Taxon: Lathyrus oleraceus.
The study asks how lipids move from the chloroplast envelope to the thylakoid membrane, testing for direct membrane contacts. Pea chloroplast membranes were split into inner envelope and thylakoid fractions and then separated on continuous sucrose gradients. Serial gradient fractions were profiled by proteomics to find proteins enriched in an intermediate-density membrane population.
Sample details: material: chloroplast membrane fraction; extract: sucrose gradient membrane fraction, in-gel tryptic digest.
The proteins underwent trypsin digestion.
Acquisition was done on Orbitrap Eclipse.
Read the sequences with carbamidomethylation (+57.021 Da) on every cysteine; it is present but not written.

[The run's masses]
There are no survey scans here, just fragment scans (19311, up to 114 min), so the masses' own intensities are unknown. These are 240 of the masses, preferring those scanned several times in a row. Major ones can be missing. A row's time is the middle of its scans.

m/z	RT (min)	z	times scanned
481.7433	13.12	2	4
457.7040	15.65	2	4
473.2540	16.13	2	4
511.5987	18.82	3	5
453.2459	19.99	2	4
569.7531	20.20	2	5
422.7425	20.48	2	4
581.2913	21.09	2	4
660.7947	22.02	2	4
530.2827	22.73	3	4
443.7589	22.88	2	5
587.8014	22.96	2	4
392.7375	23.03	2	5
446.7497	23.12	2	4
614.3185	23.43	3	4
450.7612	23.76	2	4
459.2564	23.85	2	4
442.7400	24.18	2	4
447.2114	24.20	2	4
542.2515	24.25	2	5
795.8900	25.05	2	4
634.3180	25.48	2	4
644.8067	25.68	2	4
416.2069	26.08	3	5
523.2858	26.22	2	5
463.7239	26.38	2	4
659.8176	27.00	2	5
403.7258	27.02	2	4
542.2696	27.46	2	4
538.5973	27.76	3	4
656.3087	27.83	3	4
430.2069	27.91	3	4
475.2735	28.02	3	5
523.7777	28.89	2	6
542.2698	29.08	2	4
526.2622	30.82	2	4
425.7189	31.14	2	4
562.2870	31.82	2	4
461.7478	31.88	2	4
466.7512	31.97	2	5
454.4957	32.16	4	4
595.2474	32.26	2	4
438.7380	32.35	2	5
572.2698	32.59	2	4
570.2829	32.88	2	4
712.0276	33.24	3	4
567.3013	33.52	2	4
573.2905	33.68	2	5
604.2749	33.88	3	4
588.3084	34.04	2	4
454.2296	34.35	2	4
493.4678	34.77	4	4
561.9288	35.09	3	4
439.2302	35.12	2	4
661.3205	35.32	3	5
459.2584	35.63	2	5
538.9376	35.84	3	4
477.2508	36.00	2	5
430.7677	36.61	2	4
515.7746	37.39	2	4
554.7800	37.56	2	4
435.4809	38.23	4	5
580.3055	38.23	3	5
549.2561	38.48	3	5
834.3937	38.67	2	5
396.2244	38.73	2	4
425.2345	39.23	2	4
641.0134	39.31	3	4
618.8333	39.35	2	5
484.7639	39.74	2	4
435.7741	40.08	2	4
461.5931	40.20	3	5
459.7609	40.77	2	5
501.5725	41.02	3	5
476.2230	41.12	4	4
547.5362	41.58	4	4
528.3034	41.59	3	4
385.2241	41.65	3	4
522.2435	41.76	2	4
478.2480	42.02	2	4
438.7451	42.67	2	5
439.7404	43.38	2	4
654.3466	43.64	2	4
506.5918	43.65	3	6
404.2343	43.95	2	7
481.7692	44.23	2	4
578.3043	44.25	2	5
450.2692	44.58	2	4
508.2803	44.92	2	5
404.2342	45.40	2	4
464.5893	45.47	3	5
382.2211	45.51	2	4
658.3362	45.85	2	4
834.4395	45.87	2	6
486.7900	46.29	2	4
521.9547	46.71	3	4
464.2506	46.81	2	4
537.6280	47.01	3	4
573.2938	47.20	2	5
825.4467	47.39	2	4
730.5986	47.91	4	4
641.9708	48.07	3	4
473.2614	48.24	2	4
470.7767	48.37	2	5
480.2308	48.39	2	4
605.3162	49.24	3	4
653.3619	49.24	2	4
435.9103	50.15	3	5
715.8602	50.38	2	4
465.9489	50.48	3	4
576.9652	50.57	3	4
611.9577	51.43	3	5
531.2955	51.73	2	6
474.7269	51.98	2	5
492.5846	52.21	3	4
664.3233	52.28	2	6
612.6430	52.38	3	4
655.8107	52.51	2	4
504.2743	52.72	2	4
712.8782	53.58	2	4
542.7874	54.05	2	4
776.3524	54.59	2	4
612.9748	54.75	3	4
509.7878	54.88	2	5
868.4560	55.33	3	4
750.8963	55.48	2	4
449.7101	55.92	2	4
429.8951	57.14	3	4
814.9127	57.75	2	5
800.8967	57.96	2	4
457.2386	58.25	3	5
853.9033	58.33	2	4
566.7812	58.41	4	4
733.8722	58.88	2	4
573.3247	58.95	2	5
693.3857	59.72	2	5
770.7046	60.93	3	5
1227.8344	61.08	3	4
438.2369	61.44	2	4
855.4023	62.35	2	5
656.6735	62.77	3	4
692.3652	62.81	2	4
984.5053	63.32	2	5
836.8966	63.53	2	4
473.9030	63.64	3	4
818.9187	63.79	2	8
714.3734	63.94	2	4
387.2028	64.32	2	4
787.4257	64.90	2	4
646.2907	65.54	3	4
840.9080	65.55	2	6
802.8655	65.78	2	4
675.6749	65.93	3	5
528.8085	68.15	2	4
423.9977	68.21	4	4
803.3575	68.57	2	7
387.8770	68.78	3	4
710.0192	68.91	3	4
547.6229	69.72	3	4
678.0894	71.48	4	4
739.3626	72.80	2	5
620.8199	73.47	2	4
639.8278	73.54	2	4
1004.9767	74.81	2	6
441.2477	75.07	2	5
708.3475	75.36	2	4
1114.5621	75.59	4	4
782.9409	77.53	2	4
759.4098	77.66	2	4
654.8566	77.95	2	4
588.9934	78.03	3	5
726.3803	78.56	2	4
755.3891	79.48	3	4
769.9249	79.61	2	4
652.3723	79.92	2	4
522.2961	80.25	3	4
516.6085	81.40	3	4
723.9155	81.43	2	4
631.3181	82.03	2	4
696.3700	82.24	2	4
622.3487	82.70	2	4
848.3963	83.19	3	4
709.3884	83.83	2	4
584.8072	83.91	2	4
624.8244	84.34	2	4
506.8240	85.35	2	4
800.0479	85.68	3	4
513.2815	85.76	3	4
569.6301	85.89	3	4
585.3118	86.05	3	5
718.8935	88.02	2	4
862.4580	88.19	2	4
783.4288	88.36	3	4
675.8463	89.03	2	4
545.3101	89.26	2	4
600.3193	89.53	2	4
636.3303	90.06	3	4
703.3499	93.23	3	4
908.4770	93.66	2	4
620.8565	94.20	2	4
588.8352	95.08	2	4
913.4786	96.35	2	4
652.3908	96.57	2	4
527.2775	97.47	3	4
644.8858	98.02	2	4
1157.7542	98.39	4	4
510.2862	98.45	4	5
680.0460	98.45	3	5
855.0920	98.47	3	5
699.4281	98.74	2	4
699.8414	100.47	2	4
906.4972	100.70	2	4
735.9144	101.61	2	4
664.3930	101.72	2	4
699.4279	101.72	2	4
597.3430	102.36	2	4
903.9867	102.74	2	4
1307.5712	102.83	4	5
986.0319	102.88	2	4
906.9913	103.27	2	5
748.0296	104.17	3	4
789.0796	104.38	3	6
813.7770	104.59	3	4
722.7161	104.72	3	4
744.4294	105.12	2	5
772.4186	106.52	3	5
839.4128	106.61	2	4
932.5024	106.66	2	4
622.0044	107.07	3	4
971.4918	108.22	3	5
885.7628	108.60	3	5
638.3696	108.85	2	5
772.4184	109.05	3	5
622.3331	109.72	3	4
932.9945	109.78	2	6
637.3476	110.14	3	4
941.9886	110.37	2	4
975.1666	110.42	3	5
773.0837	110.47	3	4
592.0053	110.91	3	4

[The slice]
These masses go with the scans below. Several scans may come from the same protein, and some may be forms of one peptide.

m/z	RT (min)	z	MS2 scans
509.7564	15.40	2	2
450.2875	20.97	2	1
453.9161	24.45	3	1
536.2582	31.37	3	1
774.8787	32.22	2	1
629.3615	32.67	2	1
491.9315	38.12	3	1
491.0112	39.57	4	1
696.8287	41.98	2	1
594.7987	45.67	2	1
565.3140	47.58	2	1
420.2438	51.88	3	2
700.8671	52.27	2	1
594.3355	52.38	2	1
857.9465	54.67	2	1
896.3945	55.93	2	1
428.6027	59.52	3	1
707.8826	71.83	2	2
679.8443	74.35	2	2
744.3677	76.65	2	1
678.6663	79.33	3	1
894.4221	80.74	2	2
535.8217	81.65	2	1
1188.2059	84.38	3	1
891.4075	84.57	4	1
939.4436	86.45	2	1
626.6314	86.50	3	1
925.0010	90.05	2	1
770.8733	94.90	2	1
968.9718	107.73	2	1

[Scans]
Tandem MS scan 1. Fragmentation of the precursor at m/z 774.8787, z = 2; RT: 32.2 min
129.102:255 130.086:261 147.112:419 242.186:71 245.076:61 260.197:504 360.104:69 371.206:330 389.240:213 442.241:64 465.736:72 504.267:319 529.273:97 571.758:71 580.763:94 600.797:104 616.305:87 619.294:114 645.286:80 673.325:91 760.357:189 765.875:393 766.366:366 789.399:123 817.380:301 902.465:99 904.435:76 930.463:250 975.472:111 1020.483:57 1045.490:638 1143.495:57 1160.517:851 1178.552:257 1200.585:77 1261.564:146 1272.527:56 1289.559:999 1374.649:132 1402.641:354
Identified fragments: 147.112 (y(1) +K), 260.197 (y(2) +L), 389.240 (y(3) +E), 504.267 (y(4) +D), 619.294 (y(5) +D), 789.399 (y(7) +GL), 1020.483 (y(10) +SGS), 1178.552 (y(12) +AS), 371.206 (b(3) +RVD), 442.241 (b(4) +A), 529.273 (b(5) +S), 616.305 (b(6) +S), 673.325 (b(7) +G), 760.357 (b(8) +S), 817.380 (b(9) +G), 930.463 (b(10) +L), 465.736 (b(10)^2), 1045.490 (b(11) +D), 1160.517 (b(12) +D), 580.763 (b(12)^2), 1289.559 (b(13) +E), 645.286 (b(13)^2), 1402.641 (b(14) +L), 129.102 (y(1)-H2O), 130.086 (y(1)-NH3), 242.186 (y(2)-H2O), 1374.649 (y(14)-H2O), 1143.495 (b(12)-NH3), 571.758 (b(12)-H2O^2), 1272.527 (b(13)-NH3), 902.465 (a(10)), 1261.564 (a(13)), 765.875 (parent-H2O^2), 766.366 (parent-NH3^2), 245.076 (int. DE), 360.104 (int. DDE)
Top candidate: RVDASSGSGLDDELK (0.99)
From: Acetyl-coenzyme A carboxylase carboxyl transferase subunit alpha, chloroplastic (ACCA, Q41008)

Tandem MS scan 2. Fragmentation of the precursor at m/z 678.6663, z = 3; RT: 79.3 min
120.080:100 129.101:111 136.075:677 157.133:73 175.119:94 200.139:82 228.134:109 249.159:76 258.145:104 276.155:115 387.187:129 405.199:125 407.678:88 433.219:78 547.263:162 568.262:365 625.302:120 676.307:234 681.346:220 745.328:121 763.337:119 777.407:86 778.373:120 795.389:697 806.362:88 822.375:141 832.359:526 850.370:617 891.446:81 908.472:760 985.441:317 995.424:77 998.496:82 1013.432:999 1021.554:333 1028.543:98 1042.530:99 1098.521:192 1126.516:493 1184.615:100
Identified fragments: 276.155 (y(2) +EK), 405.199 (y(3) +E), 568.262 (y(4) +Y), 681.346 (y(5) +L), 795.389 (y(6) +N), 908.472 (y(7) +L), 1021.554 (y(8) +L), 1184.615 (y(9) +Y), 433.219 (b(3) +RFE), 547.263 (b(4) +N), 676.307 (b(5) +E), 763.337 (b(6) +S), 850.370 (b(7) +S), 1013.432 (b(8) +Y), 1126.516 (b(9) +L), 129.101 (y(1)-H2O), 258.145 (y(2)-H2O), 387.187 (y(3)-H2O), 891.446 (y(7)-NH3), 745.328 (b(6)-H2O), 832.359 (b(7)-H2O), 995.424 (b(8)-H2O), 822.375 (a(7)), 985.441 (a(8)), 1098.521 (a(9)), 200.139 (int. LN-CO), 228.134 (int. LN), 120.080 (immonium F), 136.075 (immonium Y)
Top candidate: RFENESSYLLNLYEEK (0.99)
From: mTERF protein (KIW84_030751, A0A9D4XPB4)

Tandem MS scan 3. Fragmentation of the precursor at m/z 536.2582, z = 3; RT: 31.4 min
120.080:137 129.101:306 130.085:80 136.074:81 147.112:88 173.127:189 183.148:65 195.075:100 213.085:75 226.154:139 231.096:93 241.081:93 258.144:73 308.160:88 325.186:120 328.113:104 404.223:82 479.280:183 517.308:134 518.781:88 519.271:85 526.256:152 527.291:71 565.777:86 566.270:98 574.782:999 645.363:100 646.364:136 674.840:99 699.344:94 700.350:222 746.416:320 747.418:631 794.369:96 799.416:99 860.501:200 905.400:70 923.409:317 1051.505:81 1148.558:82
Identified fragments: 147.112 (y(1) +K), 794.369 (y(6)), 923.409 (y(7) +E), 1051.505 (y(8) +K), 526.256 (y(8)^2), 1148.558 (y(9) +P), 574.782 (y(9)^2), 674.840 (y(11)^2 +SL), 129.101 (y(1)-H2O), 130.085 (y(1)-NH3), 258.144 (y(2)-NH3), 905.400 (y(7)-H2O), 565.777 (y(9)-H2O^2), 566.270 (y(9)-NH3^2), 241.081 (b(2)-H2O), 328.113 (b(3)-H2O), 231.096 (a(2)), 226.154 (int. PK), 120.080 (immonium F)
Top candidate: EESLPKEEENFQK (0.99)
From: prolycopene isomerase (KIW84_062501, A0A9D4W8L5)

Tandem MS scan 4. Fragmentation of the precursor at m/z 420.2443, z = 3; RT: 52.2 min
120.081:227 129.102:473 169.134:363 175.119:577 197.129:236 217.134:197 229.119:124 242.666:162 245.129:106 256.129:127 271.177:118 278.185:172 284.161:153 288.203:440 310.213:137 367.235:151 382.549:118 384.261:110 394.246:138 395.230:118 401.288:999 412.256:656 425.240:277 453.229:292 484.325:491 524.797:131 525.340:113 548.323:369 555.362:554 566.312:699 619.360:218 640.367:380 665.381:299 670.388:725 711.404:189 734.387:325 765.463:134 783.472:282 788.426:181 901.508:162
Identified fragments: 175.119 (y(1) +R), 288.203 (y(2) +L), 401.288 (y(3) +L), 548.323 (y(4) +M[Oxidation]), 619.360 (y(5) +A), 734.387 (y(6) +D), 412.256 (b(4)), 525.340 (b(5) +L), 640.367 (b(6) +D), 711.404 (b(7) +A), 271.177 (y(2)-NH3), 384.261 (y(3)-NH3), 484.325 (y(4)-CH4SO), 555.362 (y(5)-CH4SO), 670.388 (y(6)-CH4SO), 783.472 (y(7)-CH4SO), 394.246 (b(4)-H2O), 395.230 (b(4)-NH3), 169.134 (int. PV-CO), 197.129 (int. PV), 229.119 (int. LD), 284.161 (int. SPV), 310.213 (int. PVL), 425.240 (int. PVLD)
Top candidate: KSPVLDAM[Oxidation]LLR (0.99)
From: prolycopene isomerase (KIW84_062501, A0A9D4W8L5)

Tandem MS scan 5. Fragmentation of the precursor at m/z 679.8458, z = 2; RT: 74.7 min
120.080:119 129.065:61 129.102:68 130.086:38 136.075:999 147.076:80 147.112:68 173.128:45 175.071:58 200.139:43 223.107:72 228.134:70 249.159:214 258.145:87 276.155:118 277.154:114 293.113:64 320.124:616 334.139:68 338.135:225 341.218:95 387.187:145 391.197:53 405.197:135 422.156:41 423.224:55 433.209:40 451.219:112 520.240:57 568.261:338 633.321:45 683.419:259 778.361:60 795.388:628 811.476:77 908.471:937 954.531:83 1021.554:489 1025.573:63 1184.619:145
Against scan 2, this peptide measures about 675.30 Da lighter. The peaks in common include scan 2's y(2), y(3), y(4), y(6), y(7), y(8) and y(9). Shifted by that mass: that scan's b(7) to 175.071 (b(2) here), b(8) to 338.135 (b(3) here), b(9) to 451.219 (b(4) here).
Identified fragments: 147.112 (y(1) +K), 276.155 (y(2) +E), 405.197 (y(3) +E), 568.261 (y(4) +Y), 795.388 (y(6) +NL), 908.471 (y(7) +L), 1021.554 (y(8) +L), 1184.619 (y(9) +Y), 175.071 (b(2) +SS), 338.135 (b(3) +Y), 451.219 (b(4) +L), 129.102 (y(1)-H2O), 130.086 (y(1)-NH3), 258.145 (y(2)-H2O), 387.187 (y(3)-H2O), 778.361 (y(6)-NH3), 320.124 (b(3)-H2O), 433.209 (b(4)-H2O), 147.076 (a(2)), 423.224 (a(4)), 200.139 (int. LN-CO), 228.134 (int. LN), 249.159 (int. YL-CO), 277.154 (int. YL), 293.113 (int. YE), 341.218 (int. LLN), 391.197 (int. NLY), 422.156 (int. YEE), 520.240 (int. NLYE), 136.075 (immonium Y)
Top candidate: SSYLLNLYEEK (0.99)
From: mTERF protein (KIW84_030751, A0A9D4XPB4)

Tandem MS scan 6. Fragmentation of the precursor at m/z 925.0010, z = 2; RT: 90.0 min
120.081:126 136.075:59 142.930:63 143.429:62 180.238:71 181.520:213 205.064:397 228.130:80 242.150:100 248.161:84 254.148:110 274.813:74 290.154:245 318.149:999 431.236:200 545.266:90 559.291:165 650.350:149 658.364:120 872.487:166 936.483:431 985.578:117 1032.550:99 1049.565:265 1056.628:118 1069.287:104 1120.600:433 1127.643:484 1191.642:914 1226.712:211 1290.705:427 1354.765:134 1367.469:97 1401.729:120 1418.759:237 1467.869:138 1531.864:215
Identified fragments: 248.161 (y(2) +TK), 650.350 (y(6)), 936.483 (y(9) +NTA), 1049.565 (y(10) +I), 1120.600 (y(11) +A), 1191.642 (y(12) +A), 1290.705 (y(13) +V), 1418.759 (y(14) +Q), 1531.864 (y(15) +L), 205.064 (b(2) +M[Oxidation]G), 318.149 (b(3) +L), 431.236 (b(4) +L), 559.291 (b(5) +Q), 658.364 (b(6) +V), 872.487 (y(9)-CH4SO), 1032.550 (y(10)-NH3), 1127.643 (y(12)-CH4SO), 1226.712 (y(13)-CH4SO), 1354.765 (y(14)-CH4SO), 1401.729 (y(14)-NH3), 254.148 (b(3)-CH4SO), 290.154 (a(3)), 242.150 (int. LQ)
Top candidate: M[Oxidation]GLLQVAAINTAM[Oxidation]AALTK (0.99)
From: Variant 2, ABC transporter G member 7 (KIW84_065945, A0A9D5AB04)

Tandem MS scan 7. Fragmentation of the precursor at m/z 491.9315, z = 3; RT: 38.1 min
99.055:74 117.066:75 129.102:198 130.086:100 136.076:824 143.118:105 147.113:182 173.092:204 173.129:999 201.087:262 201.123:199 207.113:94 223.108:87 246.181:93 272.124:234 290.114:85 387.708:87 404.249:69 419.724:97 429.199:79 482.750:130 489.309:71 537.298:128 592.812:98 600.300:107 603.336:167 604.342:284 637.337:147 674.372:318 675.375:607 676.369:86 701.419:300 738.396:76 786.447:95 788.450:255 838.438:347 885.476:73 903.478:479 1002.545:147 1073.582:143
Identified fragments: 147.113 (y(1) +K), 404.249 (y(3) +KE), 701.419 (y(6) +PSL), 788.450 (y(7) +S), 903.478 (y(8) +D), 1002.545 (y(9) +V), 1073.582 (y(10) +A), 537.298 (y(10)^2), 637.337 (y(12)^2 +AE), 201.123 (b(2) +SL), 129.102 (y(1)-H2O), 130.086 (y(1)-NH3), 592.812 (y(11)-H2O^2), 173.129 (a(2)), 173.092 (int. AE-CO), 201.087 (int. AE), 272.124 (int. AEA)
Top candidate: SLAEAVDSPSLKEK (0.99)
From: Acetyl-coenzyme A carboxylase carboxyl transferase subunit alpha, chloroplastic (ACCA, Q41008)

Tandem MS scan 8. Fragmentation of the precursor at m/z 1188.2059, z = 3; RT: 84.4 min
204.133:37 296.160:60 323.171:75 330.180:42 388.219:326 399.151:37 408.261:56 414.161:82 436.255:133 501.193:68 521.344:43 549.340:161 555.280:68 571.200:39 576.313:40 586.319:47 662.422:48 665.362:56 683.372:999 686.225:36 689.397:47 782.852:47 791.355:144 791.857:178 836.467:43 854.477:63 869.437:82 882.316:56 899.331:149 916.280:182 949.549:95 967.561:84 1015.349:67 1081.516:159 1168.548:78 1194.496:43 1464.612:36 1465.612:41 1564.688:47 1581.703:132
Identified fragments: 204.133 (y(2) +GK), 388.219 (y(4) +PS), 586.319 (y(6) +PT), 683.372 (y(7) +P), 869.437 (y(9) +GE), 1081.516 (y(11) +PD), 1168.548 (y(12) +S), 1581.703 (y(16)), 791.355 (y(16)^2), 854.477 (b(9)), 967.561 (b(10) +L), 665.362 (y(7)-H2O), 1564.688 (y(16)-NH3), 330.180 (b(3)-H2O), 836.467 (b(9)-H2O), 949.549 (b(10)-H2O), 296.160 (int. PPT), 323.171 (int. APGP), 399.151 (int. PDGE), 414.161 (int. PSND), 436.255 (int. PGPAL), 501.193 (int. PSNDS), 549.340 (int. PGPALL), 571.200 (int. PENDD), 686.225 (int. PENDDD), 791.857 (y(16)^2 iso1)
Top candidate: IFSAPGPALLPENDDDDDVPSNDSPDGEPPTPSGK (0.90)
From: Variant 2, ABC transporter G member 7 (KIW84_065945, A0A9D5AB04)

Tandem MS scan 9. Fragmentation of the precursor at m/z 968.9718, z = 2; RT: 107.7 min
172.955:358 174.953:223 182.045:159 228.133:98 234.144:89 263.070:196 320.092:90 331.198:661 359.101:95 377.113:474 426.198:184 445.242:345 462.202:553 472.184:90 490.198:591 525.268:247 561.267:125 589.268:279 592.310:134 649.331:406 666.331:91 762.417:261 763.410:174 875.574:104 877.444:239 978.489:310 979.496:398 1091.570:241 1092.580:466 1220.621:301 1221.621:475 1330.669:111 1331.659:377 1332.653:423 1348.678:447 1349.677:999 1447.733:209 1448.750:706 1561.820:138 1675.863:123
Identified fragments: 234.144 (y(2) +SK), 331.198 (y(3) +P), 445.242 (y(4) +N), 592.310 (y(5) +F), 649.331 (y(6) +G), 762.417 (y(7) +L), 877.444 (y(8) +D), 978.489 (y(9) +T), 1091.570 (y(10) +L), 1220.621 (y(11) +E), 1348.678 (y(12) +Q), 1447.733 (y(13) +V), 263.070 (b(2) +DM[Oxidation]), 320.092 (b(3) +G), 377.113 (b(4) +G), 490.198 (b(5) +L), 589.268 (b(6) +V), 1330.669 (y(12)-H2O), 1331.659 (y(12)-NH3), 666.331 (y(12)-NH3^2), 359.101 (b(4)-H2O), 426.198 (b(5)-CH4SO), 472.184 (b(5)-H2O), 525.268 (b(6)-CH4SO), 462.202 (a(5)), 561.267 (a(6)), 228.133 (int. VQ), 1332.653 (y(12)-NH3 iso1)
Top candidate: DM[Oxidation]GGLVQELTDLGFNPSK (0.99)
From: mTERF protein (KIW84_030751, A0A9D4XPB4)

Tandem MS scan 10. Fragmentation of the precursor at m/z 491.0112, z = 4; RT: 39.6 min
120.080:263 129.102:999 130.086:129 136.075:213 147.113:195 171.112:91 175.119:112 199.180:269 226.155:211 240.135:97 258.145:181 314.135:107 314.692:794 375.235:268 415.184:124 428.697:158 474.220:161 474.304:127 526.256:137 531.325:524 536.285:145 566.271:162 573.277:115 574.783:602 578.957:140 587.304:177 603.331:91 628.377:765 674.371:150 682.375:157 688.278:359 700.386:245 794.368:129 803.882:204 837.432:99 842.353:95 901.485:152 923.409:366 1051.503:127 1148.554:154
Against scan 3, the neutral mass is about 354.26 Da heavier. The peaks in common include that scan's y(1), y(6), y(7), y(8), y(8)^2, y(9) and y(9)^2.
Identified fragments: 147.113 (y(1) +K), 536.285 (y(4) +NFQ), 794.368 (y(6) +EE), 923.409 (y(7) +E), 1051.503 (y(8) +K), 526.256 (y(8)^2), 1148.554 (y(9) +P), 574.783 (y(9)^2), 803.882 (y(13)^2), 578.957 (y(14)^3 +K), 700.386 (b(6)), 129.102 (y(1)-H2O), 130.086 (y(1)-NH3), 258.145 (y(2)-NH3), 566.271 (y(9)-NH3^2), 682.375 (b(6)-H2O), 199.180 (a(2)), 474.220 (int. KEES), 120.080 (immonium F)
Top candidate: LIKEESLPKEEENFQK (0.99)
From: prolycopene isomerase (KIW84_062501, A0A9D4W8L5)
Apparently also in the isolation window: GVPTDTTGDPGVTVR, charge 3, m/z 491.25; its peaks: 175.119 (y(1)), 375.235 (y(3)), 474.304 (y(4)), 531.325 (y(5)), 628.377 (y(6))

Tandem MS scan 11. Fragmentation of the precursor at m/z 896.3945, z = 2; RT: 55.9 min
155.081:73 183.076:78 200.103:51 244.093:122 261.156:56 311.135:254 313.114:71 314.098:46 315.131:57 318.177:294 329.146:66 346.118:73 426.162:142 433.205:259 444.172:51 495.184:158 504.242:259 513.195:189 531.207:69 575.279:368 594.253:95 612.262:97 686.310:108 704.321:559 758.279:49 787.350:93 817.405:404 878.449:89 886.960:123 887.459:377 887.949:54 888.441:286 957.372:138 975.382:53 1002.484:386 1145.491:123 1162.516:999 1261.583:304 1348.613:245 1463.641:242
Identified fragments: 261.156 (y(3) +GGK), 318.177 (y(4) +G), 433.205 (y(5) +D), 504.242 (y(6) +A), 575.279 (y(7) +A), 704.321 (y(8) +E), 817.405 (y(9) +I), 888.441 (y(10) +A), 1002.484 (y(11) +N), 1162.516 (y(12) +C), 1261.583 (y(13) +V), 1348.613 (y(14) +S), 1463.641 (y(15) +D), 329.146 (b(3) +EAQ), 444.172 (b(4) +D), 531.207 (b(5) +S), 975.382 (b(9)), 686.310 (y(8)-H2O), 1145.491 (y(12)-NH3), 787.350 (y(16)-H2O^2), 183.076 (b(2)-H2O), 311.135 (b(3)-H2O), 426.162 (b(4)-H2O), 513.195 (b(5)-H2O), 612.262 (b(6)-H2O), 957.372 (b(9)-H2O), 200.103 (int. AQ), 244.093 (int. QD), 315.131 (int. AQD), 346.118 (int. CNA)
Top candidate: EAQDSVCNAIEAADGGGK (0.99)
From: coproporphyrinogen oxidase (KIW84_020037, A0A9D4Y9E5)

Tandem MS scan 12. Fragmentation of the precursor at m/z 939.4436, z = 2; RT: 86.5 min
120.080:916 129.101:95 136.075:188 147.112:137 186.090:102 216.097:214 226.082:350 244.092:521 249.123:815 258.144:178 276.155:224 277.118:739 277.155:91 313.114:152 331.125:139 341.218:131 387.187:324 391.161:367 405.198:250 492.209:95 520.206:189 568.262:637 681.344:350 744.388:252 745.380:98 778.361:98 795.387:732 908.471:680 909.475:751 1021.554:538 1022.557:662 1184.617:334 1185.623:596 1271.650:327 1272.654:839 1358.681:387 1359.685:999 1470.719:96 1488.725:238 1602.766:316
Relative to scan 2, this peptide measures about 156.10 Da lighter. The peaks in common include scan 2's y(2), y(3), y(4), y(5), y(6), y(7), y(8) and y(9). Shifted by that mass: that scan's b(3) to 277.118 (b(2) here), b(4) to 391.161 (b(3) here), b(5) to 520.206 (b(4) here).
Identified fragments: 147.112 (y(1) +K), 276.155 (y(2) +E), 405.198 (y(3) +E), 568.262 (y(4) +Y), 681.344 (y(5) +L), 795.387 (y(6) +N), 908.471 (y(7) +L), 1021.554 (y(8) +L), 1184.617 (y(9) +Y), 1271.650 (y(10) +S), 1358.681 (y(11) +S), 277.118 (b(2) +FE), 391.161 (b(3) +N), 520.206 (b(4) +E), 129.101 (y(1)-H2O), 258.144 (y(2)-H2O), 387.187 (y(3)-H2O), 778.361 (y(6)-NH3), 249.123 (a(2)), 492.209 (a(4)), 216.097 (int. EN-CO), 226.082 (int. EN-H2O), 244.092 (int. EN), 277.155 (int. YL), 313.114 (int. NES-H2O), 331.125 (int. NES), 341.218 (int. LLN), 120.080 (immonium F), 136.075 (immonium Y), 909.475 (y(7) iso1), 1022.557 (y(8) iso1)
Top candidate: FENESSYLLNLYEEK (0.99)
From: mTERF protein (KIW84_030751, A0A9D4XPB4)

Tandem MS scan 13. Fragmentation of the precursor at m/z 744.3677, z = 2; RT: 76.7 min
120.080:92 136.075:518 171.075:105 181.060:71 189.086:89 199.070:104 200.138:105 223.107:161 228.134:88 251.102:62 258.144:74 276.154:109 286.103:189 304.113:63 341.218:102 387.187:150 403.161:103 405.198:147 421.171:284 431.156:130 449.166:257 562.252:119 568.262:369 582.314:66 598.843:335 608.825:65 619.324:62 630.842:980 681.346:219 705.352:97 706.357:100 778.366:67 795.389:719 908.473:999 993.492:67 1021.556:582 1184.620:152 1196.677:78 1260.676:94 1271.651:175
Compared with scan 5, the neutral mass is about 129.04 Da heavier. The peaks in common include that scan's y(2), y(3), y(4), y(6), y(7), y(8) and y(9). Shifted by that mass: scan 5's b(2) to 304.113 (b(3) here).
Identified fragments: 276.154 (y(2) +EK), 405.198 (y(3) +E), 568.262 (y(4) +Y), 681.346 (y(5) +L), 795.389 (y(6) +N), 908.473 (y(7) +L), 1021.556 (y(8) +L), 1184.620 (y(9) +Y), 1271.651 (y(10) +S), 304.113 (b(3) +ESS), 258.144 (y(2)-H2O), 387.187 (y(3)-H2O), 778.366 (y(6)-NH3), 199.070 (b(2)-H2O), 286.103 (b(3)-H2O), 449.166 (b(4)-H2O), 562.252 (b(5)-H2O), 189.086 (a(2)), 200.138 (int. LN-CO), 223.107 (int. SY-CO), 228.134 (int. LN), 251.102 (int. SY), 341.218 (int. LLN), 136.075 (immonium Y)
Top candidate: ESSYLLNLYEEK (0.99)
From: mTERF protein (KIW84_030751, A0A9D4XPB4)

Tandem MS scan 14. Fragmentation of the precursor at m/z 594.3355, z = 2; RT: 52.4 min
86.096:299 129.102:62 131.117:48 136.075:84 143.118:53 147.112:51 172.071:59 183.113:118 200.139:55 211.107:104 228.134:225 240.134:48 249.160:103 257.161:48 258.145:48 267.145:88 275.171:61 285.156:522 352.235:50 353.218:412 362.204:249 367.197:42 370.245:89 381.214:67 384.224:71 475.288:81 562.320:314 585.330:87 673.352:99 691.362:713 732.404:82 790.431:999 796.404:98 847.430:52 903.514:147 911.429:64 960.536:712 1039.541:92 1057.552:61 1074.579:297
Identified fragments: 147.112 (y(1) +K), 275.171 (y(2) +Q), 362.204 (y(3) +S), 475.288 (y(4) +L), 562.320 (y(5) +S), 691.362 (y(6) +E), 790.431 (y(7) +V), 903.514 (y(8) +L), 960.536 (y(9) +G), 1074.579 (y(10) +N), 228.134 (b(2) +IN), 285.156 (b(3) +G), 129.102 (y(1)-H2O), 258.145 (y(2)-NH3), 673.352 (y(6)-H2O), 1057.552 (y(10)-NH3), 211.107 (b(2)-NH3), 267.145 (b(3)-H2O), 381.214 (b(4)-NH3), 200.139 (a(2)), 257.161 (a(3)), 585.330 (parent-H2O^2), 172.071 (int. NG), 384.224 (int. NGLV), 86.096 (immonium L/I)
Top candidate: INGLVESLSQK (0.99)
From: Variant 2, ABC transporter G member 7 (KIW84_065945, A0A9D5AB04)

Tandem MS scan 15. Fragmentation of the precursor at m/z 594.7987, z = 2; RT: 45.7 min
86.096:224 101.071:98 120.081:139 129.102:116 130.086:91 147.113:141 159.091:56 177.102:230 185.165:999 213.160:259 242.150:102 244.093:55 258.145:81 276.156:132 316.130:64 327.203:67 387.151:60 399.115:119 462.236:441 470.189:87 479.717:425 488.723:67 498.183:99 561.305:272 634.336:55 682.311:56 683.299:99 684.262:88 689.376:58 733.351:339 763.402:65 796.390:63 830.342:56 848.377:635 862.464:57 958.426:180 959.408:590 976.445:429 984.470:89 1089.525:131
Identified fragments: 147.113 (y(1) +K), 276.156 (y(2) +E), 462.236 (y(3) +W), 561.305 (y(4) +V), 733.351 (y(6) +GD), 848.377 (y(7) +D), 976.445 (y(8) +Q), 488.723 (y(8)^2), 1089.525 (y(9) +L), 213.160 (b(2) +VL), 129.102 (y(1)-H2O), 130.086 (y(1)-NH3), 258.145 (y(2)-H2O), 958.426 (y(8)-H2O), 959.408 (y(8)-NH3), 479.717 (y(8)-H2O^2), 185.165 (a(2)), 242.150 (int. LQ), 244.093 (int. QD), 316.130 (int. WE), 387.151 (int. DGDV), 86.096 (immonium L/I), 101.071 (immonium Q), 159.091 (immonium W)
Top candidate: VLQDGDVWEK (0.99)
From: coproporphyrinogen oxidase (KIW84_020037, A0A9D4Y9E5)

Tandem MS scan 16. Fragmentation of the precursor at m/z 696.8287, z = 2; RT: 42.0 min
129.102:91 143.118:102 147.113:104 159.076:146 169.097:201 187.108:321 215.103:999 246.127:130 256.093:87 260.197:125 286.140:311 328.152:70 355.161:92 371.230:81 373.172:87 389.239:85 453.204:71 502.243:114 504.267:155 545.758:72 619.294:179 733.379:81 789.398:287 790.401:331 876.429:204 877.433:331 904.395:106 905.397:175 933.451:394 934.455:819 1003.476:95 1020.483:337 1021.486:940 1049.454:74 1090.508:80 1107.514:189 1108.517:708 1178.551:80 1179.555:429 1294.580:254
Relative to scan 1, the neutral mass is about 156.10 Da lighter. Recurring here: scan 1's y(1), y(2), y(3), y(4), y(5), y(7), y(10) and y(12). Moved by the same mass: that scan's b(3) to 215.103 (b(2) here), b(4) to 286.140 (b(3) here), b(5) to 373.172 (b(4) here).
Identified fragments: 147.113 (y(1) +K), 260.197 (y(2) +L), 389.239 (y(3) +E), 504.267 (y(4) +D), 619.294 (y(5) +D), 789.398 (y(7) +GL), 876.429 (y(8) +S), 933.451 (y(9) +G), 1020.483 (y(10) +S), 1107.514 (y(11) +S), 1178.551 (y(12) +A), 215.103 (b(2) +VD), 286.140 (b(3) +A), 373.172 (b(4) +S), 129.102 (y(1)-H2O), 371.230 (y(3)-H2O), 355.161 (b(4)-H2O), 187.108 (a(2)), 159.076 (int. AS)
Top candidate: VDASSGSGLDDELK (0.99)
From: Acetyl-coenzyme A carboxylase carboxyl transferase subunit alpha, chloroplastic (ACCA, Q41008)

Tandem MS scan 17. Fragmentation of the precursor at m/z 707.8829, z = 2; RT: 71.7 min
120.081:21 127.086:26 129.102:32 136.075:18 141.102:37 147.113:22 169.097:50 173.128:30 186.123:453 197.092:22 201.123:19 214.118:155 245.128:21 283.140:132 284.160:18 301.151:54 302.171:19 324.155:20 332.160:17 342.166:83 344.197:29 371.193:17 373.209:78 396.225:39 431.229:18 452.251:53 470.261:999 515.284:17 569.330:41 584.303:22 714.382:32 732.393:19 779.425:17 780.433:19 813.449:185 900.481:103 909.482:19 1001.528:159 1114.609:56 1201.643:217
Identified fragments: 147.113 (y(1) +K), 373.209 (y(3) +PE), 470.261 (y(4) +P), 569.330 (y(5) +V), 813.449 (y(7) +PF), 900.481 (y(8) +S), 1001.528 (y(9) +T), 1114.609 (y(10) +L), 1201.643 (y(11) +S), 214.118 (b(2) +NV), 301.151 (b(3) +S), 515.284 (b(5) +LT), 129.102 (y(1)-H2O), 452.251 (y(4)-H2O), 197.092 (b(2)-NH3), 283.140 (b(3)-H2O), 396.225 (b(4)-H2O), 584.303 (b(6)-H2O), 186.123 (a(2)), 173.128 (int. SL-CO), 201.123 (int. SL), 245.128 (int. PF), 284.160 (int. SLT-H2O), 302.171 (int. SLT), 324.155 (int. PPE), 332.160 (int. SPF), 344.197 (int. PFV), 431.229 (int. SPFV), 120.081 (immonium F)
Top candidate: NVSLTSPFVPPEK (0.99)
From: mTERF protein (KIW84_030751, A0A9D4XPB4)

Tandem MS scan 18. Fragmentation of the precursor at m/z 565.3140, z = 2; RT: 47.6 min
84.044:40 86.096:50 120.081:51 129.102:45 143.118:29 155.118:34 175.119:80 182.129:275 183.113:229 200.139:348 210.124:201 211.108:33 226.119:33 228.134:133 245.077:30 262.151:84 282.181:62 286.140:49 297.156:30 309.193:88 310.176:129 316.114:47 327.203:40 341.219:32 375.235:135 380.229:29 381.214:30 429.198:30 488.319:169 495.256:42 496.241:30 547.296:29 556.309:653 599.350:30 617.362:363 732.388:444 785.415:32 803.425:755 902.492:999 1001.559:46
Identified fragments: 175.119 (y(1) +R), 262.151 (y(2) +S), 375.235 (y(3) +I), 488.319 (y(4) +I), 617.362 (y(5) +E), 732.388 (y(6) +D), 803.425 (y(7) +A), 902.492 (y(8) +V), 1001.559 (y(9) +V), 228.134 (b(2) +QV), 327.203 (b(3) +V), 599.350 (y(5)-H2O), 785.415 (y(7)-H2O), 210.124 (b(2)-H2O), 211.108 (b(2)-NH3), 309.193 (b(3)-H2O), 310.176 (b(3)-NH3), 380.229 (b(4)-H2O), 381.214 (b(4)-NH3), 495.256 (b(5)-H2O), 496.241 (b(5)-NH3), 200.139 (a(2)), 556.309 (parent-H2O^2), 245.077 (int. DE), 286.140 (int. VAD), 316.114 (int. ADE), 429.198 (int. ADEI), 84.044 (immonium E-H2O), 86.096 (immonium L/I)
Top candidate: QVVADEIISR (0.99)
From: prolycopene isomerase (KIW84_062501, A0A9D4W8L5)

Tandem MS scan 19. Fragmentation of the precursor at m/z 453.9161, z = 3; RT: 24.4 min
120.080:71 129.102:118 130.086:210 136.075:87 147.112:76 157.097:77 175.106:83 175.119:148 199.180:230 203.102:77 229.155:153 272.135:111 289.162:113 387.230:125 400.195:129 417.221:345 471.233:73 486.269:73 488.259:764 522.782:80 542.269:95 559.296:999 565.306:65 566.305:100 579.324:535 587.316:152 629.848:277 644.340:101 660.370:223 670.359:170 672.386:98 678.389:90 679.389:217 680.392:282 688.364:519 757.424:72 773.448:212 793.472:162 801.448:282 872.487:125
Identified fragments: 175.119 (y(1) +R), 289.162 (y(2) +N), 417.221 (y(3) +Q), 488.259 (y(4) +A), 559.296 (y(5) +A), 672.386 (y(6) +L), 522.782 (y(9)^2 +RDT), 579.324 (y(10)^2 +I), 629.848 (y(11)^2 +T), 203.102 (b(2) +TT), 587.316 (b(5) +IRD), 688.364 (b(6) +T), 801.448 (b(7) +L), 872.487 (b(8) +A), 272.135 (y(2)-NH3), 400.195 (y(3)-NH3), 471.233 (y(4)-NH3), 542.269 (y(5)-NH3), 670.359 (b(6)-H2O), 175.106 (a(2)), 660.370 (a(6)), 773.448 (a(7)), 486.269 (int. TIRD)
Top candidate: TTIRDTLAAQNR (0.99)
From: Variant 2, ABC transporter G member 7 (KIW84_065945, A0A9D5AB04)

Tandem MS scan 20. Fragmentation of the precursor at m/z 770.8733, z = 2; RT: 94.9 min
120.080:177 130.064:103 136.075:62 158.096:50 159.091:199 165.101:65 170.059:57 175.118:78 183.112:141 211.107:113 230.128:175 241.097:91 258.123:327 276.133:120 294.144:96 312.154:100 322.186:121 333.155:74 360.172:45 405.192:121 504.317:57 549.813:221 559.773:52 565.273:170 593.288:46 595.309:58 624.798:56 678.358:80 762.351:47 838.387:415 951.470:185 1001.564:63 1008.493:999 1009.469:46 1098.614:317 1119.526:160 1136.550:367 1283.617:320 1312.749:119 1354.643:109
Identified fragments: 175.118 (y(1) +R), 322.186 (y(2) +F), 565.273 (y(4) +NE), 678.358 (y(5) +I), 838.387 (y(6) +C), 951.470 (y(7) +L), 1008.493 (y(8) +G), 1136.550 (y(9) +Q), 1283.617 (y(10) +F), 1354.643 (y(11) +A), 258.123 (b(2) +WA), 405.192 (b(3) +F), 1119.526 (y(9)-NH3), 559.773 (y(9)-H2O^2), 230.128 (a(2)), 762.351 (parent-NH3^2), 276.133 (int. FQ), 333.155 (int. FQG), 120.080 (immonium F), 159.091 (immonium W)
Top candidate: WAFQGLCINEFR (0.99)
From: Variant 2, ABC transporter G member 7 (KIW84_065945, A0A9D5AB04)

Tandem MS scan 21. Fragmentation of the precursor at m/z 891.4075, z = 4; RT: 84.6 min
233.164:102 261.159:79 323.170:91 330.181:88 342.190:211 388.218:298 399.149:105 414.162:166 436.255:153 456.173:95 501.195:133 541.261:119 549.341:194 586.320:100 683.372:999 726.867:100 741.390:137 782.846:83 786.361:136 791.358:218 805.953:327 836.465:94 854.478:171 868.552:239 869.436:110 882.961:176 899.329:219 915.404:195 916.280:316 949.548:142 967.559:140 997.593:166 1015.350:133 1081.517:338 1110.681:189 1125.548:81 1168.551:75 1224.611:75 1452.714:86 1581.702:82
Same neutral mass as scan 8, at another charge and at about the same time. The peaks in common include that scan's y(4), y(6), y(7), y(9), y(11), y(12), y(16) and y(16)^2.
Identified fragments: 388.218 (y(4)), 586.320 (y(6) +PT), 683.372 (y(7) +P), 342.190 (y(7)^2), 869.436 (y(9) +GE), 1081.517 (y(11) +PD), 541.261 (y(11)^2), 1168.551 (y(12) +S), 1581.702 (y(16)), 791.358 (y(16)^2), 261.159 (b(2) +IF), 741.390 (b(8)), 854.478 (b(9) +L), 967.559 (b(10) +L), 782.846 (y(16)-NH3^2), 330.181 (b(3)-H2O), 836.465 (b(9)-H2O), 949.548 (b(10)-H2O), 233.164 (a(2)), 323.170 (int. APGP), 399.149 (int. PDGE), 414.162 (int. PSND), 436.255 (int. PGPAL), 456.173 (int. PEND), 501.195 (int. PSNDS), 549.341 (int. PGPALL)
Top candidate: IFSAPGPALLPENDDDDDVPSNDSPDGEPPTPSGK (0.90)
From: Variant 2, ABC transporter G member 7 (KIW84_065945, A0A9D5AB04)

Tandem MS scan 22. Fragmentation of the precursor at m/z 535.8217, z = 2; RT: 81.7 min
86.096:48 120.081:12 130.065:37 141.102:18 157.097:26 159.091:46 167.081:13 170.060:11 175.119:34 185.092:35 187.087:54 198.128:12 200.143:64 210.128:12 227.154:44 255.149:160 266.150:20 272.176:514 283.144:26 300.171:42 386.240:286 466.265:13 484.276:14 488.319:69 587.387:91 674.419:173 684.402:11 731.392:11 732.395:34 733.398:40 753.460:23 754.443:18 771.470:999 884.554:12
Identified fragments: 175.119 (y(1) +R), 488.319 (y(4) +SLI), 587.387 (y(5) +V), 674.419 (y(6) +S), 771.470 (y(7) +P), 386.240 (y(7)^2), 884.554 (y(8) +I), 300.171 (b(2) +WI), 753.460 (y(7)-H2O), 754.443 (y(7)-NH3), 272.176 (a(2)), 157.097 (int. PS-CO), 167.081 (int. PS-H2O), 185.092 (int. PS), 484.276 (int. PSVSL), 86.096 (immonium L/I), 159.091 (immonium W)
Top candidate: WIPSVSLIR (0.99)
From: Variant 2, ABC transporter G member 7 (KIW84_065945, A0A9D5AB04)

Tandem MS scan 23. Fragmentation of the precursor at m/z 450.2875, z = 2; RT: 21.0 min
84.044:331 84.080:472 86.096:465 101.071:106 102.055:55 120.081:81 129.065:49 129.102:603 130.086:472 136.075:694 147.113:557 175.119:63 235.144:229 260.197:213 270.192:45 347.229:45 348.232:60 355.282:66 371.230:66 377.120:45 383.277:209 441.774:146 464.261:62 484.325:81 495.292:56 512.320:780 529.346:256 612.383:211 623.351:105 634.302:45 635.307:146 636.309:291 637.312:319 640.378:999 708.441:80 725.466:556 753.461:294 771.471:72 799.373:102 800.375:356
Identified fragments: 147.113 (y(1) +K), 260.197 (y(2) +L), 270.192 (b(2) +RL), 383.277 (b(3) +I), 512.320 (b(4) +E), 640.378 (b(5) +Q), 753.461 (b(6) +L), 129.102 (y(1)-H2O), 130.086 (y(1)-NH3), 371.230 (y(3)-NH3), 495.292 (b(4)-NH3), 623.351 (b(5)-NH3), 355.282 (a(3)), 484.325 (a(4)), 612.383 (a(5)), 725.466 (a(6)), 441.774 (parent-NH3^2), 84.044 (immonium E-H2O), 84.080 (immonium K-NH3), 86.096 (immonium L/I), 101.071 (immonium Q), 102.055 (immonium E)
Top candidate: RLIEQLK (0.99)
From: Acetyl-coenzyme A carboxylase carboxyl transferase subunit alpha, chloroplastic (ACCA, Q41008)

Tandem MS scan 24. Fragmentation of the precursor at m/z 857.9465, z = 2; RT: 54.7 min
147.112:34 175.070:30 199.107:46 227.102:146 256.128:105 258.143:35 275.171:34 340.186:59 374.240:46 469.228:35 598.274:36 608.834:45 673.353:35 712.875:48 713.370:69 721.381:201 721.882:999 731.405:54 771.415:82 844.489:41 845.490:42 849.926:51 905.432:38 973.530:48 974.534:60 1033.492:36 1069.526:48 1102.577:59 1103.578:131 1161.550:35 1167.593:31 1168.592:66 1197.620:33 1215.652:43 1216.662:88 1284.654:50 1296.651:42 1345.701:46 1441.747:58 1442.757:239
Identified fragments: 147.112 (y(1) +K), 275.171 (y(2) +Q), 374.240 (y(3) +V), 731.405 (y(6) +NKD), 844.489 (y(7) +L), 973.530 (y(8) +E), 1102.577 (y(9) +E), 1215.652 (y(10) +I), 1441.747 (y(12) +PE), 721.381 (y(12)^2), 175.070 (b(2) +SS), 258.143 (y(2)-NH3), 712.875 (y(12)-NH3^2), 256.128 (b(3)-H2O), 340.186 (int. PEI), 469.228 (int. PEIE), 598.274 (int. PEIEE), 845.490 (y(7) iso1)
Top candidate: SSVPEIEELNKDVQK (0.99)
From: Acetyl-coenzyme A carboxylase carboxyl transferase subunit alpha, chloroplastic (ACCA, Q41008)

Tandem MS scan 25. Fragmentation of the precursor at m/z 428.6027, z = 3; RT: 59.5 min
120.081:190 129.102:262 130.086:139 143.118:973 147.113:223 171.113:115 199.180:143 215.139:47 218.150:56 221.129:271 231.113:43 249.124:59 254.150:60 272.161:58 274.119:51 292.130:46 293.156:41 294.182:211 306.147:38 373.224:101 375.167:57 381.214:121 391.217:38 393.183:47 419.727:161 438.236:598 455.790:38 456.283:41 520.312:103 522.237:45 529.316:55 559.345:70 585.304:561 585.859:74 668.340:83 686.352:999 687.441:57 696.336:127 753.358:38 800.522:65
Identified fragments: 147.113 (y(1) +K), 218.150 (y(2) +A), 559.345 (y(5) +LEV), 687.441 (y(6) +K), 800.522 (y(7) +L), 529.316 (y(9)^2 +EQ), 585.859 (y(10)^2 +I), 129.102 (y(1)-H2O), 130.086 (y(1)-NH3), 455.790 (y(8)-H2O^2), 456.283 (y(8)-NH3^2), 520.312 (y(9)-H2O^2), 199.180 (a(2))
Top candidate: LIEQLKLEVAK (0.99)
From: Acetyl-coenzyme A carboxylase carboxyl transferase subunit alpha, chloroplastic (ACCA, Q41008)
Apparently also in the isolation window: GLTFGSFK, charge 2, m/z 428.73; its peaks: 171.113 (b(2)), 272.161 (b(3)), 294.182 (y(2)), 381.214 (y(3)), 438.236 (y(4)), 585.304 (y(5)), 686.352 (y(6))

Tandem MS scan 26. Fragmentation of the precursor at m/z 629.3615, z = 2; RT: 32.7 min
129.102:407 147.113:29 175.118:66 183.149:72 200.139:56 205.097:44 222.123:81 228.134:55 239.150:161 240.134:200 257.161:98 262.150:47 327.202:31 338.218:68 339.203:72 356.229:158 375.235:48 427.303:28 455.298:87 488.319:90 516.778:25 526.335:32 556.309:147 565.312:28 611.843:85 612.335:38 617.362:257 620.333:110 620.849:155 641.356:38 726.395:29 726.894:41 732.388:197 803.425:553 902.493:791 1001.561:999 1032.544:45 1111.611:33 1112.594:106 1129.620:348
Against scan 18, this peptide measures about 128.10 Da heavier. The peaks in common include scan 18's y(2), y(3), y(4), y(5), y(6), y(7), y(8) and y(9). Moved by the same mass: that scan's b(2) to 356.229 (b(3) here), b(3) to 455.298 (b(4) here).
Identified fragments: 175.118 (y(1) +R), 262.150 (y(2) +S), 375.235 (y(3) +I), 488.319 (y(4) +I), 617.362 (y(5) +E), 732.388 (y(6) +D), 803.425 (y(7) +A), 902.493 (y(8) +V), 1001.561 (y(9) +V), 1129.620 (y(10) +Q), 565.312 (y(10)^2), 257.161 (b(2) +KQ), 356.229 (b(3) +V), 455.298 (b(4) +V), 526.335 (b(5) +A), 641.356 (b(6) +D), 1111.611 (y(10)-H2O), 1112.594 (y(10)-NH3), 556.309 (y(10)-H2O^2), 239.150 (b(2)-H2O), 240.134 (b(2)-NH3), 338.218 (b(3)-H2O), 339.203 (b(3)-NH3), 427.303 (a(4)), 620.849 (parent-NH3^2), 200.139 (int. QV-CO), 228.134 (int. QV), 327.202 (int. QVV)
Top candidate: KQVVADEIISR (0.99)
From: prolycopene isomerase (KIW84_062501, A0A9D4W8L5)

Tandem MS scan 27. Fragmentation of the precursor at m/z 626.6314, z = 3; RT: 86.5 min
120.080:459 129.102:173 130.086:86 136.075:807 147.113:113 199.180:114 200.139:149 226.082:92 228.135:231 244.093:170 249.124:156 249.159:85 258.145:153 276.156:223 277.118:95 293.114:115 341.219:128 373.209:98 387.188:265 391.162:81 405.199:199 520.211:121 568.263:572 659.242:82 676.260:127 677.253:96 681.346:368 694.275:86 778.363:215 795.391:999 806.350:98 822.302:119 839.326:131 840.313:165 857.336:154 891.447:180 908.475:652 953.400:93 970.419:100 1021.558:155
The same neutral mass as scan 12, at another charge and at about the same time. Recurring here: that scan's y(1), y(2), y(3), y(4), y(5), y(6), y(7) and y(8).
Identified fragments: 147.113 (y(1) +K), 276.156 (y(2) +E), 405.199 (y(3) +E), 568.263 (y(4) +Y), 681.346 (y(5) +L), 795.391 (y(6) +N), 908.475 (y(7) +L), 1021.558 (y(8) +L), 277.118 (b(2) +FE), 391.162 (b(3) +N), 694.275 (b(6) +ESS), 857.336 (b(7) +Y), 970.419 (b(8) +L), 129.102 (y(1)-H2O), 130.086 (y(1)-NH3), 258.145 (y(2)-H2O), 387.188 (y(3)-H2O), 778.363 (y(6)-NH3), 891.447 (y(7)-NH3), 676.260 (b(6)-H2O), 839.326 (b(7)-H2O), 840.313 (b(7)-NH3), 953.400 (b(8)-NH3), 249.124 (a(2)), 200.139 (int. LN-CO), 226.082 (int. EN-H2O), 228.135 (int. LN), 244.093 (int. EN), 293.114 (int. YE), 341.219 (int. LLN), 120.080 (immonium F), 136.075 (immonium Y)
Top candidate: FENESSYLLNLYEEK (0.99)
From: mTERF protein (KIW84_030751, A0A9D4XPB4)

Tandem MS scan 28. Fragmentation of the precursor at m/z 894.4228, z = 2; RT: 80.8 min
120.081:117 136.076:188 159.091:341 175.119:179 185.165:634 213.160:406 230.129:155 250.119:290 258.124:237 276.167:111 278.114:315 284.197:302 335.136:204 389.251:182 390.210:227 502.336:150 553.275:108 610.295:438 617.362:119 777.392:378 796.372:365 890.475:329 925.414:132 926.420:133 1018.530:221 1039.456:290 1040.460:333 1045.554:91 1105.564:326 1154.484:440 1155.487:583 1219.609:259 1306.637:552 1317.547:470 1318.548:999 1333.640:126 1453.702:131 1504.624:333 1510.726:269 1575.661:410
Identified fragments: 175.119 (y(1) +R), 276.167 (y(2) +T), 389.251 (y(3) +I), 502.336 (y(4) +I), 617.362 (y(5) +D), 777.392 (y(6) +C), 890.475 (y(7) +L), 1018.530 (y(8) +Q), 1105.564 (y(9) +S), 1219.609 (y(10) +N), 1306.637 (y(11) +S), 1453.702 (y(12) +F), 1510.726 (y(13) +G), 278.114 (b(2) +NY), 335.136 (b(3) +G), 250.119 (a(2)), 120.081 (immonium F), 136.076 (immonium Y)
Top candidate: NYGFSNSQLCDIITR (0.99)
From: mTERF protein (KIW84_030751, A0A9D4XPB4)

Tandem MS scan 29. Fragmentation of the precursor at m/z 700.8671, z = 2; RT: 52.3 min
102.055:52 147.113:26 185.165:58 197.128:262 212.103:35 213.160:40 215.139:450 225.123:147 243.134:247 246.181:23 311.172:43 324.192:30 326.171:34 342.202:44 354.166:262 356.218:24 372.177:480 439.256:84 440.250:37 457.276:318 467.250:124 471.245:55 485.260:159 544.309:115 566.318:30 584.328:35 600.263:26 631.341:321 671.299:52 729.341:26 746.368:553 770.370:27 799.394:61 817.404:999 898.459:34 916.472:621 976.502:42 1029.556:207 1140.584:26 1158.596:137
Identified fragments: 147.113 (y(1) +K), 246.181 (y(2) +V), 457.276 (y(4) +PN), 544.309 (y(5) +S), 631.341 (y(6) +S), 746.368 (y(7) +N[Deamidated]), 817.404 (y(8) +A), 916.472 (y(9) +V), 1029.556 (y(10) +I), 1158.596 (y(11) +E), 243.134 (b(2) +EI), 372.177 (b(3) +E), 485.260 (b(4) +I), 584.328 (b(5) +V), 440.250 (y(4)-NH3), 729.341 (y(7)-NH3), 799.394 (y(8)-H2O), 898.459 (y(9)-H2O), 1140.584 (y(11)-H2O), 225.123 (b(2)-H2O), 354.166 (b(3)-H2O), 467.250 (b(4)-H2O), 566.318 (b(5)-H2O), 102.055 (a(1)), 215.139 (a(2)), 185.165 (int. IV-CO), 212.103 (int. PN), 213.160 (int. IV), 311.172 (int. PNV), 324.192 (int. EIV-H2O), 342.202 (int. EIV), 356.218 (int. IEI)
Top candidate: EIEIVAN[Deamidated]SSPNVK (0.99)
From: Acetyl-coenzyme A carboxylase carboxyl transferase subunit alpha, chloroplastic (ACCA, Q41008)

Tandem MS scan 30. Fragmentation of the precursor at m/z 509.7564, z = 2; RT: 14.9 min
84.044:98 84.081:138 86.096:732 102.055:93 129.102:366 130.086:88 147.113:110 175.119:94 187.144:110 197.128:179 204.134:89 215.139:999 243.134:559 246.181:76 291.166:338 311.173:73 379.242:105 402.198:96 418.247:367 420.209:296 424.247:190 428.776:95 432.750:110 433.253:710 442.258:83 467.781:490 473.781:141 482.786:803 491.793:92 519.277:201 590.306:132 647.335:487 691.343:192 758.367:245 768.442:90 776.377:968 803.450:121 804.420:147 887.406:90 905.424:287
Identified fragments: 147.113 (y(1) +K), 204.134 (y(2) +G), 291.166 (y(3) +S), 420.209 (y(4) +E), 519.277 (y(5) +V), 647.335 (y(7) +GA), 776.377 (y(8) +E), 905.424 (y(9) +E), 243.134 (b(2) +LE), 129.102 (y(1)-H2O), 130.086 (y(1)-NH3), 402.198 (y(4)-H2O), 758.367 (y(8)-H2O), 887.406 (y(9)-H2O), 215.139 (a(2)), 84.044 (immonium E-H2O), 84.081 (immonium K-NH3), 86.096 (immonium L/I), 102.055 (immonium E)
Top candidate: LEEGAVESGK (0.99)
From: prolycopene isomerase (KIW84_062501, A0A9D4W8L5)

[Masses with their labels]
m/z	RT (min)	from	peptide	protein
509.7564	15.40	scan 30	LEEGAVESGK	prolycopene isomerase (A0A9D4W8L5)
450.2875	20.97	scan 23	RLIEQLK	ACCA
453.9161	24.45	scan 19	TTIRDTLAAQNR	Variant 2, ABC transporter G member 7 (A0A9D5AB04)
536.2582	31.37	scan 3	EESLPKEEENFQK	prolycopene isomerase (A0A9D4W8L5)
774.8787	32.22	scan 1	RVDASSGSGLDDELK	ACCA
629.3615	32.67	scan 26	KQVVADEIISR	prolycopene isomerase (A0A9D4W8L5)
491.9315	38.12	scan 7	SLAEAVDSPSLKEK	ACCA
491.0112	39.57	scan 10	LIKEESLPKEEENFQK	prolycopene isomerase (A0A9D4W8L5)
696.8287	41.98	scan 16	VDASSGSGLDDELK	ACCA
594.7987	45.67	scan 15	VLQDGDVWEK	coproporphyrinogen oxidase (A0A9D4Y9E5)
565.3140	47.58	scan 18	QVVADEIISR	prolycopene isomerase (A0A9D4W8L5)
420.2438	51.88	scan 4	KSPVLDAM[Oxidation]LLR	prolycopene isomerase (A0A9D4W8L5)
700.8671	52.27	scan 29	EIEIVAN[Deamidated]SSPNVK	ACCA
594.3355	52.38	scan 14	INGLVESLSQK	Variant 2, ABC transporter G member 7 (A0A9D5AB04)
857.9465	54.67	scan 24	SSVPEIEELNKDVQK	ACCA
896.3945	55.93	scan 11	EAQDSVCNAIEAADGGGK	coproporphyrinogen oxidase (A0A9D4Y9E5)
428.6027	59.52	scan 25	LIEQLKLEVAK	ACCA
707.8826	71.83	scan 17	NVSLTSPFVPPEK	mTERF protein (A0A9D4XPB4)
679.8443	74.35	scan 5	SSYLLNLYEEK	mTERF protein (A0A9D4XPB4)
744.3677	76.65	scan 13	ESSYLLNLYEEK	mTERF protein (A0A9D4XPB4)
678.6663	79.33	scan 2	RFENESSYLLNLYEEK	mTERF protein (A0A9D4XPB4)
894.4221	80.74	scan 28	NYGFSNSQLCDIITR	mTERF protein (A0A9D4XPB4)
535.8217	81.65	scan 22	WIPSVSLIR	Variant 2, ABC transporter G member 7 (A0A9D5AB04)
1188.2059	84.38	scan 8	IFSAPGPALLPENDDDDDVPSNDSPDGEPPTPSGK	Variant 2, ABC transporter G member 7 (A0A9D5AB04)
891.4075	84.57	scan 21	IFSAPGPALLPENDDDDDVPSNDSPDGEPPTPSGK	Variant 2, ABC transporter G member 7 (A0A9D5AB04)
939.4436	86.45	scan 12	FENESSYLLNLYEEK	mTERF protein (A0A9D4XPB4)
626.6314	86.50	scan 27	FENESSYLLNLYEEK	mTERF protein (A0A9D4XPB4)
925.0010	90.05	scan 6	M[Oxidation]GLLQVAAINTAM[Oxidation]AALTK	Variant 2, ABC transporter G member 7 (A0A9D5AB04)
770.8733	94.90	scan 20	WAFQGLCINEFR	Variant 2, ABC transporter G member 7 (A0A9D5AB04)
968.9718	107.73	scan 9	DM[Oxidation]GGLVQELTDLGFNPSK	mTERF protein (A0A9D4XPB4)

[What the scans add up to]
- Scans 1, 7, 16, 23, 24, 25 and 29: 7 peptides of Acetyl-coenzyme A carboxylase carboxyl transferase subunit alpha, chloroplastic (ACCA, Q41008). These scans cover residues 721-735, 772-811 and 834-847 of its 875 residues.
- Scans 2, 5, 9, 12, 13, 17, 27 and 28: 7 peptides of mTERF protein (KIW84_030751, A0A9D4XPB4). These scans cover residues 114-128, 242-259, 364-376 and 385-400 of its 413 residues.
- Scans 3, 4, 10, 18, 26 and 30: 6 peptides of prolycopene isomerase (KIW84_062501, A0A9D4W8L5). These scans cover residues 93-102, 400-415, 503-513 and 608-618 of its 627 residues.
- Scans 6, 8, 14, 19, 20, 21 and 22: 6 peptides of Variant 2, ABC transporter G member 7 (KIW84_065945, A0A9D5AB04). These scans cover residues 122-156, 438-448, 536-553, 676-696 and 723-734 of its 818 residues.
- Scans 11 and 15: 2 peptides of coproporphyrinogen oxidase (KIW84_020037, A0A9D4Y9E5). These scans cover residues 98-115 and 133-142 of its 395 residues.